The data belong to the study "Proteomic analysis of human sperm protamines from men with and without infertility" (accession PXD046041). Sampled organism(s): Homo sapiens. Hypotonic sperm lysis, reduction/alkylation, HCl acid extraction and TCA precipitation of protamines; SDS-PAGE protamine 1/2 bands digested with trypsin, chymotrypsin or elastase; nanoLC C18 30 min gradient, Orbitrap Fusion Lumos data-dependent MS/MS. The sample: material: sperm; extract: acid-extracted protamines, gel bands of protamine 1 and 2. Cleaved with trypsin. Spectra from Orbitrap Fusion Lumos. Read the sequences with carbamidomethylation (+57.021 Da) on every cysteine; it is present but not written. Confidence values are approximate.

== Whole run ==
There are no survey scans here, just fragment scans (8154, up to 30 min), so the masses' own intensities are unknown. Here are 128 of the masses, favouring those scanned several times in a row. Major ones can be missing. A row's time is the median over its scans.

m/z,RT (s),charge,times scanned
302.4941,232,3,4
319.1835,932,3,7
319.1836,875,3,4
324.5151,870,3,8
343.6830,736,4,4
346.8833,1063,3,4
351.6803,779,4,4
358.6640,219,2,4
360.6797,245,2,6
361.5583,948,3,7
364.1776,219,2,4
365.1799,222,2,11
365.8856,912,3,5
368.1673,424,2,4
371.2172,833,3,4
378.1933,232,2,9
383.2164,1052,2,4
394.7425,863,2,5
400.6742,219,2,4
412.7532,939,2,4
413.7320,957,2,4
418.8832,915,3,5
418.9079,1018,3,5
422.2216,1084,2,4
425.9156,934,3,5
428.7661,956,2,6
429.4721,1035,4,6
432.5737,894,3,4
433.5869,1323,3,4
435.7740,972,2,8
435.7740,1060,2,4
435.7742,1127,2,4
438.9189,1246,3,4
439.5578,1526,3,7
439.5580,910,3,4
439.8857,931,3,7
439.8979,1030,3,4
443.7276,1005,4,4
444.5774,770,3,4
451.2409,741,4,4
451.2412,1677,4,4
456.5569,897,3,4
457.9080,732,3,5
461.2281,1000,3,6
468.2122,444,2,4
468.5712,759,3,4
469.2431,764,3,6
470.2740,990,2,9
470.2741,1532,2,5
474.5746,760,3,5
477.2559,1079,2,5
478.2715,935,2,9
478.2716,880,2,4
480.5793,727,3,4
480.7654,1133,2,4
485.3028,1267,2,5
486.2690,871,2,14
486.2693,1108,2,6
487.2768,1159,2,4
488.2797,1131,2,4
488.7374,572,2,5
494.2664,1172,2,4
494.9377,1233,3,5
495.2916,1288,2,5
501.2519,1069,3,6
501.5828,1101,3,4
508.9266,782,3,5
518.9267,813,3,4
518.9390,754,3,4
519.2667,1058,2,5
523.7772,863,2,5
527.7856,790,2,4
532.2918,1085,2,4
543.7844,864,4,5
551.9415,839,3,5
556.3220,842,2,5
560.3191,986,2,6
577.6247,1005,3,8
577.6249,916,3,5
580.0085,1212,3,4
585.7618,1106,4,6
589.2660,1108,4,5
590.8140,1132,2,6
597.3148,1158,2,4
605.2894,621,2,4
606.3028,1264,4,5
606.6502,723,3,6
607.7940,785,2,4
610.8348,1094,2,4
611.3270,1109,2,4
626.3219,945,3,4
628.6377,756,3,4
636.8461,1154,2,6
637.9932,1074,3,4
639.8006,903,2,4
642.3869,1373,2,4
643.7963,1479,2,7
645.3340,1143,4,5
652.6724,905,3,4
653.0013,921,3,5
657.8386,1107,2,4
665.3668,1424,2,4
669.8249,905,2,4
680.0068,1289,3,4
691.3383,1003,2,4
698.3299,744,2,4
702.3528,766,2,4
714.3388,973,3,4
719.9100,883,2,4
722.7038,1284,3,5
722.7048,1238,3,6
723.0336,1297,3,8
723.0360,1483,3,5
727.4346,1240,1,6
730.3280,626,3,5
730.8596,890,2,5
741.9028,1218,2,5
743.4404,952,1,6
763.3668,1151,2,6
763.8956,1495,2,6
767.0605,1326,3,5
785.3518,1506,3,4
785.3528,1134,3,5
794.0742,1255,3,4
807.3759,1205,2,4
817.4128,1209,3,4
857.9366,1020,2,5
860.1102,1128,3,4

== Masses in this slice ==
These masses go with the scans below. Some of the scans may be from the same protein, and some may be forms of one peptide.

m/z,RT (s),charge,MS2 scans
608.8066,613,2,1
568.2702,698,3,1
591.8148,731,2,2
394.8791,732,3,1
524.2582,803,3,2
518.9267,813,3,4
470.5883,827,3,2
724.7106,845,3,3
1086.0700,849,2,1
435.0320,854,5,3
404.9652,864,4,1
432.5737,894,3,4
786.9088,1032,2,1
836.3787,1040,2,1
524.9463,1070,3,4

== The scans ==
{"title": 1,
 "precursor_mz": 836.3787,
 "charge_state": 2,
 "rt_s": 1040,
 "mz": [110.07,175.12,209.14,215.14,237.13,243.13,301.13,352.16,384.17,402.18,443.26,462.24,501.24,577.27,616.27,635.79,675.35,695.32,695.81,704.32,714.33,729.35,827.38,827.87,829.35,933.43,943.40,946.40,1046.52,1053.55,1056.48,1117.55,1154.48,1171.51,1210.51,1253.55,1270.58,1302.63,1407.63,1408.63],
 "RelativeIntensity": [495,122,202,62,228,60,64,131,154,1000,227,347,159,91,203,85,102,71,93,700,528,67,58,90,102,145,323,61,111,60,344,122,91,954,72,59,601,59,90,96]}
Assignments: 175.12 -> y1; 462.24 -> y3; 577.27 -> y4; 714.33 -> y5; 829.35 -> y6; 943.40 -> y7; 1056.48 -> y8; 1171.51 -> y9; 1270.58 -> y10; 635.79 -> y10(2+); 1407.63 -> y11; 704.32 -> y11(2+); 402.18 -> b3; 501.24 -> b4; 616.27 -> b5; 729.35 -> b6; 1210.51 -> b10; 1154.48 -> y9-NH3; 1253.55 -> y10-NH3; 695.32 -> y11-H2O(2+); 695.81 -> y11-NH3(2+); 384.17 -> b3-H2O; 827.87 -> parent-NH3(2+); 301.13 -> int(YH); 352.16 -> int(HVD); 110.07 -> imm(H); 1408.63 -> y11+i
Best hit: TYHVDINDHDWTR (0.99)

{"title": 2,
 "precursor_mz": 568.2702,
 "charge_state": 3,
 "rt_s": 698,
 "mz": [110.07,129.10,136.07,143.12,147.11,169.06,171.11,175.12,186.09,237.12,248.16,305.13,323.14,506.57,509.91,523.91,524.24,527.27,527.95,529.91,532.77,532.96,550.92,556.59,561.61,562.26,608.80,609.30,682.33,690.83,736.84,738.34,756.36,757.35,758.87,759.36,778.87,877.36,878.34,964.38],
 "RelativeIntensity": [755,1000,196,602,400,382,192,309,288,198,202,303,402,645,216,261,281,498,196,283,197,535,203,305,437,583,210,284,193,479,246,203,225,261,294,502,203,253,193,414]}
Assignments: 147.11 -> y1; 248.16 -> y2; 757.35 -> y6; 609.30 -> y10(2+); 690.83 -> y11(2+); 759.36 -> y12(2+); 506.57 -> y12(3+); 186.09 -> b2; 323.14 -> b3; 129.10 -> y1-H2O; 169.06 -> b2-NH3; 305.13 -> b3-H2O; 562.26 -> parent-H2O(3+); 110.07 -> imm(H); 136.07 -> imm(Y)
Best hit: GQHYFGQKDQQ(+0.98)HTK (0.30); or GQHYFGQKDQ(+0.98)QHTK (0.30); or GQHYFGQ(+0.98)KDQQHTK (0.20); or none of these (0.20)

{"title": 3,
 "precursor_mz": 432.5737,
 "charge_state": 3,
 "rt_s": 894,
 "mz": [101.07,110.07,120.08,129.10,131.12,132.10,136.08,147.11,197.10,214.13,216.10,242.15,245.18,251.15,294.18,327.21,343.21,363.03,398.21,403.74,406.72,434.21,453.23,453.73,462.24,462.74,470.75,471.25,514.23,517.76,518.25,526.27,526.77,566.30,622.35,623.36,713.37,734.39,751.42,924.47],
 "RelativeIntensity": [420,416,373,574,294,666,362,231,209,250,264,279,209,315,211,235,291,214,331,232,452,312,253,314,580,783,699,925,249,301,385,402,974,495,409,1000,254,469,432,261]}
Assignments: 132.10 -> y1; 245.18 -> y2; 398.21 -> b8(2+); 462.24 -> b9(2+); 526.27 -> b10(2+); 453.23 -> b9-H2O(2+); 453.73 -> b9-NH3(2+); 517.76 -> b10-NH3(2+); 101.07 -> imm(Q); 110.07 -> imm(H); 518.25 -> b10-NH3(2+)+i
Best hit: SKQHLGGSQQLL (0.80); or none of these (0.20)

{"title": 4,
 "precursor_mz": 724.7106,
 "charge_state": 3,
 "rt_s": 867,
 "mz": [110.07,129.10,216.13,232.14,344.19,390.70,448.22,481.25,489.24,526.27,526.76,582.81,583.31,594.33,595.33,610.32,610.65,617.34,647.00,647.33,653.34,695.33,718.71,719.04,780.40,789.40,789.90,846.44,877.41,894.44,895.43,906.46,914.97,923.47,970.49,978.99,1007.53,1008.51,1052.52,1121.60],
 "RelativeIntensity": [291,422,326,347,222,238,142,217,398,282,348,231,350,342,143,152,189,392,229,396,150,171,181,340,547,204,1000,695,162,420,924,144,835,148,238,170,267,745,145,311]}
Assignments: 232.14 -> y2; 489.24 -> y4; 617.34 -> y5; 780.40 -> y6; 390.70 -> y6(2+); 895.43 -> y7; 448.22 -> y7(2+); 1008.51 -> y8; 1121.60 -> y9; 789.90 -> y14(2+); 846.44 -> y15(2+); 914.97 -> y16(2+); 610.32 -> y16(3+); 978.99 -> y17(2+); 216.13 -> b2; 344.19 -> b3; 481.25 -> b4; 594.33 -> b5; 923.47 -> b9; 526.27 -> b10(2+); 582.81 -> b11(2+); 877.41 -> y7-H2O; 970.49 -> y17-NH3(2+); 718.71 -> parent-H2O(3+); 719.04 -> parent-NH3(3+); 110.07 -> imm(H); 610.65 -> y16(3+)+i
Best hit: SKQHLGGSQQLLN(+0.98)YKQEGR (0.95)

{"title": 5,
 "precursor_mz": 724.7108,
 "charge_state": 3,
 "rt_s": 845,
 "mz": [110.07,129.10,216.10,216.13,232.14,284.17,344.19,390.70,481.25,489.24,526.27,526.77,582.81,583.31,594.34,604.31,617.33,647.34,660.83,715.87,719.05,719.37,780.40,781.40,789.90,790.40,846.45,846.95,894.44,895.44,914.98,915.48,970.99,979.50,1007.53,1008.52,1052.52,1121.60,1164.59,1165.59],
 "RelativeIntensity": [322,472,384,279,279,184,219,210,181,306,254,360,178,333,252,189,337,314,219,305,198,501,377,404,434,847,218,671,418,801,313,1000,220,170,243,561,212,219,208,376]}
The same precursor as scan 4 and at about the same time. Shared peaks include that scan's y6, y6(2+), y7, y8, y9, y14(2+), y15(2+) and y16(2+).
Assignments: 232.14 -> y2; 489.24 -> y4; 617.33 -> y5; 780.40 -> y6; 390.70 -> y6(2+); 895.44 -> y7; 1008.52 -> y8; 1121.60 -> y9; 789.90 -> y14(2+); 846.45 -> y15(2+); 914.98 -> y16(2+); 216.13 -> b2; 344.19 -> b3; 481.25 -> b4; 594.34 -> b5; 526.27 -> b10(2+); 582.81 -> b11(2+); 970.99 -> b17(2+); 781.40 -> y14-NH3(2+); 719.05 -> parent-NH3(3+); 216.10 -> int(SQ); 110.07 -> imm(H)
Best hit: SKQHLGGSQQLLN(+0.98)YKQEGR (0.70); or SKQHLGGSQQ(+0.98)LLNYKQEGR (0.15); or SKQHLGGSQ(+0.98)QLLNYKQEGR (0.10)

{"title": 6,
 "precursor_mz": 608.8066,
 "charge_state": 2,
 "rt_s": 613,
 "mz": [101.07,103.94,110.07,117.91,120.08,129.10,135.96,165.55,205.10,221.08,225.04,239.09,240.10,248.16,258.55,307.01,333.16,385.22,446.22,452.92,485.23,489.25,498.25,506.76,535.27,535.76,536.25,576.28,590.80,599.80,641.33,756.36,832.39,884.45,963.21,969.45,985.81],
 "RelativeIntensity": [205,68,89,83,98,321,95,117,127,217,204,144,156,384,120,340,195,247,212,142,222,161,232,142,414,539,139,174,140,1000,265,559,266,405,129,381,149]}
Assignments: 248.16 -> y2; 385.22 -> y3; 641.33 -> y5; 756.36 -> y6; 884.45 -> y7; 506.76 -> y8(2+); 535.27 -> y9(2+); 205.10 -> b2; 333.16 -> b3; 576.28 -> b5; 832.39 -> b7; 969.45 -> b8; 485.23 -> b8(2+); 535.76 -> b9(2+); 129.10 -> y1-H2O; 498.25 -> y8-NH3(2+); 599.80 -> parent-H2O(2+); 101.07 -> imm(Q); 110.07 -> imm(H); 120.08 -> imm(F)
Best hit: FGQKDQQHTK (0.99)

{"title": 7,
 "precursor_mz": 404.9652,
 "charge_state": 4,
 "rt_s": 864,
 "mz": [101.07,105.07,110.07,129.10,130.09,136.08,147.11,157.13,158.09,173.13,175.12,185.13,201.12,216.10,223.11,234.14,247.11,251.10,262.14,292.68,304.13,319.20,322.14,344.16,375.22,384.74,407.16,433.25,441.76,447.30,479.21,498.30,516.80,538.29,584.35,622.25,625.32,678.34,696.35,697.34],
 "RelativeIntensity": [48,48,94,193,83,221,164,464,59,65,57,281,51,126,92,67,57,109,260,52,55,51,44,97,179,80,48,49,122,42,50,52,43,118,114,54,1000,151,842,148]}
Assignments: 147.11 -> y1; 319.20 -> y3; 584.35 -> y5; 292.68 -> y5(2+); 384.74 -> y7(2+); 441.76 -> y8(2+); 498.30 -> y9(2+); 216.10 -> b2; 344.16 -> b3; 622.25 -> b5; 129.10 -> y1-H2O; 130.09 -> y1-NH3; 433.25 -> y8-NH3(2+); 407.16 -> int(QYD); 101.07 -> imm(Q); 110.07 -> imm(H); 136.08 -> imm(Y)
Best hit: SQQYDLNALHKATK (0.99)

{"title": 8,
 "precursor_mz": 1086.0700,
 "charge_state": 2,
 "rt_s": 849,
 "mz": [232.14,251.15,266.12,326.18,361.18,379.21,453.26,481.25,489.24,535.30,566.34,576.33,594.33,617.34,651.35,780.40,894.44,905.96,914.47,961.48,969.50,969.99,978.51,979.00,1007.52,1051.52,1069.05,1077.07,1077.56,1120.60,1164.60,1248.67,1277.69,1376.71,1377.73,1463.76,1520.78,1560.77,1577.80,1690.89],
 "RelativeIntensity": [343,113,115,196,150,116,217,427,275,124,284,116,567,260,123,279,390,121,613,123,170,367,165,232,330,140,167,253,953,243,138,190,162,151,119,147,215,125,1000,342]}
Compared with scan 4, the neutral mass is about 0.98 Da lighter. Shared peaks include that scan's b4, b5, y2, y4, y5 and y6. Shifted by that mass, divided by the ion's charge: scan 4's y7 to 894.44, y8 to 1007.52, y9 to 1120.60, y16(2+) to 914.47, y17(2+) to 978.51.
Assignments: 232.14 -> y2; 361.18 -> y3; 489.24 -> y4; 617.34 -> y5; 780.40 -> y6; 894.44 -> y7; 1007.52 -> y8; 1120.60 -> y9; 1248.67 -> y10; 1376.71 -> y11; 1463.76 -> y12; 1520.78 -> y13; 1577.80 -> y14; 1690.89 -> y15; 914.47 -> y16(2+); 978.51 -> y17(2+); 481.25 -> b4; 594.33 -> b5; 651.35 -> b6; 1051.52 -> b10; 1164.60 -> b11; 1277.69 -> b12; 905.96 -> b16(2+); 1560.77 -> y14-NH3; 969.50 -> y17-H2O(2+); 969.99 -> y17-NH3(2+); 326.18 -> b3-H2O; 576.33 -> b5-H2O; 961.48 -> b17-H2O(2+); 453.26 -> a4; 566.34 -> a5; 1077.07 -> parent-H2O(2+); 1077.56 -> parent-NH3(2+); 251.15 -> int(HL); 266.12 -> int(QH); 379.21 -> int(QHL); 979.00 -> y17(2+)+i
Best hit: SKQHLGGSQQLLNYKQEGR (0.99)

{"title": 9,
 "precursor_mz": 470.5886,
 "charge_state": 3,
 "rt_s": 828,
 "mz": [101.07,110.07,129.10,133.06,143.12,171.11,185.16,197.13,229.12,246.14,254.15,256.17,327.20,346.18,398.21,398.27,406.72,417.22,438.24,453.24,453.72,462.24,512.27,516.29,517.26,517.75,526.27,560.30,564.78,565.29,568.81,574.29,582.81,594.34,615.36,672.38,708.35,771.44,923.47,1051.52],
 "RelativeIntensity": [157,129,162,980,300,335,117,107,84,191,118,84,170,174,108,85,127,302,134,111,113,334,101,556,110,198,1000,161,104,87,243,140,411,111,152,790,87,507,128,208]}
Against scan 8, this peptide measures about 761.38 Da lighter. The peaks in common include that scan's b5 and b10. Moved by the same mass: that scan's y7 to 133.06 (y1 here), y8 to 246.14 (y2 here).
Assignments: 133.06 -> y1; 246.14 -> y2; 594.34 -> b5; 398.21 -> b8(2+); 923.47 -> b9; 462.24 -> b9(2+); 1051.52 -> b10; 526.27 -> b10(2+); 582.81 -> b11(2+); 229.12 -> y2-NH3; 346.18 -> b7-NH3(2+); 453.24 -> b9-H2O(2+); 453.72 -> b9-NH3(2+); 517.26 -> b10-H2O(2+); 517.75 -> b10-NH3(2+); 574.29 -> b11-NH3(2+); 143.12 -> int(LG-CO); 171.11 -> int(LG); 101.07 -> imm(Q); 110.07 -> imm(H)
Best hit: SKQHLGGSQQLLN (0.99)

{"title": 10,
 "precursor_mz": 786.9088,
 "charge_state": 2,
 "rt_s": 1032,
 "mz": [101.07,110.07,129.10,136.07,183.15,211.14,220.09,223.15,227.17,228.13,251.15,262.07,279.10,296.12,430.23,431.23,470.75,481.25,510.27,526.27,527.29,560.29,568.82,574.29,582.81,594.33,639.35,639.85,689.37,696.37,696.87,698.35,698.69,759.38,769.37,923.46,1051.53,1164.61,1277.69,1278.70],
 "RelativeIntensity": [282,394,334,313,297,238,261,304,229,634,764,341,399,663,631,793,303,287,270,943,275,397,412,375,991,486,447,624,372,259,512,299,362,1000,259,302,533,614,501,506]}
Compared with scan 9, this peptide measures about 163.06 Da heavier. Shared peaks include that scan's b5, b9, b10, b10(2+) and b11(2+). Shifted by that mass: scan 9's y1 to 296.12 (y2 here).
Assignments: 296.12 -> y2; 481.25 -> b4; 594.33 -> b5; 923.46 -> b9; 1051.53 -> b10; 526.27 -> b10(2+); 1164.61 -> b11; 582.81 -> b11(2+); 1277.69 -> b12; 639.35 -> b12(2+); 696.37 -> b13(2+); 279.10 -> y2-NH3; 574.29 -> b11-NH3(2+); 223.15 -> int(HL-CO); 227.17 -> int(LL); 228.13 -> int(LN); 251.15 -> int(HL); 101.07 -> imm(Q); 110.07 -> imm(H); 136.07 -> imm(Y); 639.85 -> b12(2+)+i; 1278.70 -> b12+i
Best hit: SKQHLGGSQQLLNY (0.99)

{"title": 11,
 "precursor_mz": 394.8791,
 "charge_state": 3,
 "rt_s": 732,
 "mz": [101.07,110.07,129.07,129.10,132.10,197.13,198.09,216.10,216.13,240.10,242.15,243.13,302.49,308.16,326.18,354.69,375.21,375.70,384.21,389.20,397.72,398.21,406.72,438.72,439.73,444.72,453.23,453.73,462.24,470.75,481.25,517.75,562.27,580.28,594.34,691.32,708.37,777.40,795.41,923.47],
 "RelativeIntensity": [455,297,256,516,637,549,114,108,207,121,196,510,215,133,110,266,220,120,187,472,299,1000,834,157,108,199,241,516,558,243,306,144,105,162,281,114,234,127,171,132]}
Relative to scan 9, this peptide measures about 227.13 Da lighter. Recurring here: that scan's b5, b8(2+), b9 and b9(2+).
Assignments: 132.10 -> y1; 216.13 -> b2; 481.25 -> b4; 594.34 -> b5; 326.18 -> b6(2+); 354.69 -> b7(2+); 795.41 -> b8; 398.21 -> b8(2+); 923.47 -> b9; 462.24 -> b9(2+); 242.15 -> y2-H2O; 243.13 -> y2-NH3; 777.40 -> b8-H2O; 453.23 -> b9-H2O(2+); 453.73 -> b9-NH3(2+); 517.75 -> b10-NH3(2+); 389.20 -> parent-NH3(3+); 198.09 -> int(SQ-H2O); 216.10 -> int(SQ); 101.07 -> imm(Q); 110.07 -> imm(H)
Best hit: SKQHLGGSQQL (0.99)

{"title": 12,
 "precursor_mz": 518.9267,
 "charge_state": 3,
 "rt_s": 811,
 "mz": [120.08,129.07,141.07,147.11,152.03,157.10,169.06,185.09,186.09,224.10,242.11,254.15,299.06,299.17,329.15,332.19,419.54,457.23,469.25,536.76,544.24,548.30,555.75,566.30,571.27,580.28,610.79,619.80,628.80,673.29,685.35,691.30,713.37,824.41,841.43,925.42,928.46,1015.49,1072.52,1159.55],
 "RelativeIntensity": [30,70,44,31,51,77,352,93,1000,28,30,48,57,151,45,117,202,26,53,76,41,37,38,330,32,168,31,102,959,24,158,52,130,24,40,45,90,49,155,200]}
Assignments: 147.11 -> y1; 332.19 -> y3; 469.25 -> y4; 566.30 -> y5; 713.37 -> y6; 841.43 -> y7; 928.46 -> y8; 1015.49 -> y9; 1072.52 -> y10; 536.76 -> y10(2+); 1159.55 -> y11; 580.28 -> y11(2+); 628.80 -> y12(2+); 419.54 -> y12(3+); 685.35 -> y13(2+); 457.23 -> y13(3+); 186.09 -> b2; 299.17 -> b3; 571.27 -> y11-H2O(2+); 619.80 -> y12-H2O(2+); 169.06 -> b2-NH3; 157.10 -> int(PS-CO); 185.09 -> int(PS); 224.10 -> int(PSG-H2O); 242.11 -> int(PSG); 329.15 -> int(PSGS); 544.24 -> int(PSGSSQ); 120.08 -> imm(F)
Best hit: GQLPSGSSQFPHGQK (0.99)

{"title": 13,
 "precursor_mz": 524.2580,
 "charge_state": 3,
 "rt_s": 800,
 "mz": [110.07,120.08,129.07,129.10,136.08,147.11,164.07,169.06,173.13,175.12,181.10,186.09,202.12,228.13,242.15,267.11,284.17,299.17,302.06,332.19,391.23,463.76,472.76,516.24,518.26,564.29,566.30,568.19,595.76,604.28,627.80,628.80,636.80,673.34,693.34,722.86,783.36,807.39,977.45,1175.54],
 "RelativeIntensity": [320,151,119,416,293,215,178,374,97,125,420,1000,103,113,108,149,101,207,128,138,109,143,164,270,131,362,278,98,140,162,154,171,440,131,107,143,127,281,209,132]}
Assignments: 147.11 -> y1; 332.19 -> y3; 516.24 -> y9(2+); 1175.54 -> y11; 636.80 -> y12(2+); 693.34 -> y13(2+); 186.09 -> b2; 299.17 -> b3; 129.10 -> y1-H2O; 627.80 -> y12-H2O(2+); 169.06 -> b2-NH3; 518.26 -> parent-H2O(3+); 242.15 -> int(QL); 110.07 -> imm(H); 120.08 -> imm(F)
Best hit: GQLPSGSSQFPH(+15.99)GQK (0.15); or GQLP(+15.99)SGSSQFPHGQK (0.05); or GQLPSGSSQFP(+15.99)HGQK (0.05); or none of these (0.75)

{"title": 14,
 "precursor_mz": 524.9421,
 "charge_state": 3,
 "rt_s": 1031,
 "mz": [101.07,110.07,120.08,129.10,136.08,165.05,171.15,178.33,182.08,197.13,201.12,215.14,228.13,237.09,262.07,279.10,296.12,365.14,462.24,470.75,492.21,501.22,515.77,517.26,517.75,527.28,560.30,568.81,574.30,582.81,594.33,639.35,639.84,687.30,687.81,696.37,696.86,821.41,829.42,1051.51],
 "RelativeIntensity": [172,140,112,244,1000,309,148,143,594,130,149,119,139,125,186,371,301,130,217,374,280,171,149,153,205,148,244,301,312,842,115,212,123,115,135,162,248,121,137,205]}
Same neutral mass as scan 10, at another charge and at about the same time. Recurring here: that scan's b5, b10, b11(2+), b12(2+), b13(2+) and y2.
Assignments: 182.08 -> y1; 296.12 -> y2; 594.33 -> b5; 462.24 -> b9(2+); 1051.51 -> b10; 582.81 -> b11(2+); 639.35 -> b12(2+); 696.37 -> b13(2+); 279.10 -> y2-NH3; 517.26 -> b10-H2O(2+); 517.75 -> b10-NH3(2+); 574.30 -> b11-NH3(2+); 228.13 -> int(LN); 101.07 -> imm(Q); 110.07 -> imm(H); 136.08 -> imm(Y)
Best hit: SKQHLGGSQQLLNY (0.90)

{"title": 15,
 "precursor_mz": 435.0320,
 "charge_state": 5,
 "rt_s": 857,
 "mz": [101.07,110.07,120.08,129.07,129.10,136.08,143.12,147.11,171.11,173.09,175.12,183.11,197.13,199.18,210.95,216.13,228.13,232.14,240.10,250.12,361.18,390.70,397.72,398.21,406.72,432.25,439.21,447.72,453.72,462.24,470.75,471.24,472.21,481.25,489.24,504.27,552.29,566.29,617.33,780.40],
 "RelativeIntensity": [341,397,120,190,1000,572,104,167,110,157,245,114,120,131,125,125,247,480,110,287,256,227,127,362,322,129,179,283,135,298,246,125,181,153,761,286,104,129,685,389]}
Same neutral mass as scan 8, in a different charge state and at about the same time. Recurring here: scan 8's b4, y2, y3, y4, y5 and y6.
Assignments: 175.12 -> y1; 232.14 -> y2; 361.18 -> y3; 489.24 -> y4; 617.33 -> y5; 780.40 -> y6; 390.70 -> y6(2+); 447.72 -> y7(2+); 504.27 -> y8(2+); 216.13 -> b2; 481.25 -> b4; 398.21 -> b8(2+); 462.24 -> b9(2+); 472.21 -> y4-NH3; 439.21 -> y7-NH3(2+); 552.29 -> y9-NH3(2+); 453.72 -> b9-NH3(2+); 143.12 -> int(LG-CO); 171.11 -> int(LG); 228.13 -> int(LN); 101.07 -> imm(Q); 110.07 -> imm(H); 136.08 -> imm(Y)
Best hit: SKQHLGGSQQLLNYKQEGR (0.99)

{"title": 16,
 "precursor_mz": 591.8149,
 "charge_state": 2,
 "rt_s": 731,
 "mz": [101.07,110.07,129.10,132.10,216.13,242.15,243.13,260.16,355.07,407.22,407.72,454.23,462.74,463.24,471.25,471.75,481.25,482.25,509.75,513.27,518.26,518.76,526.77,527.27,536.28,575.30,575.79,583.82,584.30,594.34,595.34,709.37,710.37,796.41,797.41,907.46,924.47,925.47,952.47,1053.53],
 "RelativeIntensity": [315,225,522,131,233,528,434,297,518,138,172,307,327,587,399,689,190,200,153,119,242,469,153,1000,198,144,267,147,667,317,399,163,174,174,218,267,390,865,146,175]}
The same neutral mass as scan 11, in a different charge state and at about the same time. Recurring here: scan 11's b2, b4, b5 and y1.
Assignments: 132.10 -> y1; 260.16 -> y2; 216.13 -> b2; 481.25 -> b4; 594.34 -> b5; 242.15 -> y2-H2O; 243.13 -> y2-NH3; 463.24 -> b4-H2O; 101.07 -> imm(Q); 110.07 -> imm(H)
Best hit: SKQHLGGSQQL (0.99)

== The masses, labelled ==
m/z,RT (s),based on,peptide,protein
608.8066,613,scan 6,FGQKDQQHTK,SEMG2
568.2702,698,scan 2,GQHYFGQKDQQ(+0.98)HTK (only a guess),"SEMG2, if the peptide is right"
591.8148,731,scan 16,SKQHLGGSQQL,SEMG2
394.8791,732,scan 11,SKQHLGGSQQL,SEMG2
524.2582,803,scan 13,GQLPSGSSQFPH(+15.99)GQK (only a guess),"SEMG2, if the peptide is right"
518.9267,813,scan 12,GQLPSGSSQFPHGQK,SEMG2
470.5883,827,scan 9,SKQHLGGSQQLLN,SEMG2
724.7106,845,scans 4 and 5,SKQHLGGSQQLLN(+0.98)YKQEGR,SEMG2
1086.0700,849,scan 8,SKQHLGGSQQLLNYKQEGR,SEMG2
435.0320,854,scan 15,SKQHLGGSQQLLNYKQEGR,SEMG2
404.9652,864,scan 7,SQQYDLNALHKATK,SEMG2
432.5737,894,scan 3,SKQHLGGSQQLL (uncertain),"SEMG2, if the peptide is right"
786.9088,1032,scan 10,SKQHLGGSQQLLNY,SEMG2
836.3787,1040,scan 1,TYHVDINDHDWTR,SEMG2
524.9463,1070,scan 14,SKQHLGGSQQLLNY,SEMG2

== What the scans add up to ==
- Scans 1, 4, 5, 6, 7, 8, 9, 10, 11, 12, 14, 15 and 16: 8 peptides of Semenogelin-2 (SEMG2, Q02383). These scans cover residues 30-44, 49-58, 68-80 and 82-114 of its 582 residues. Scans 2, 3 and 13 may belong here too.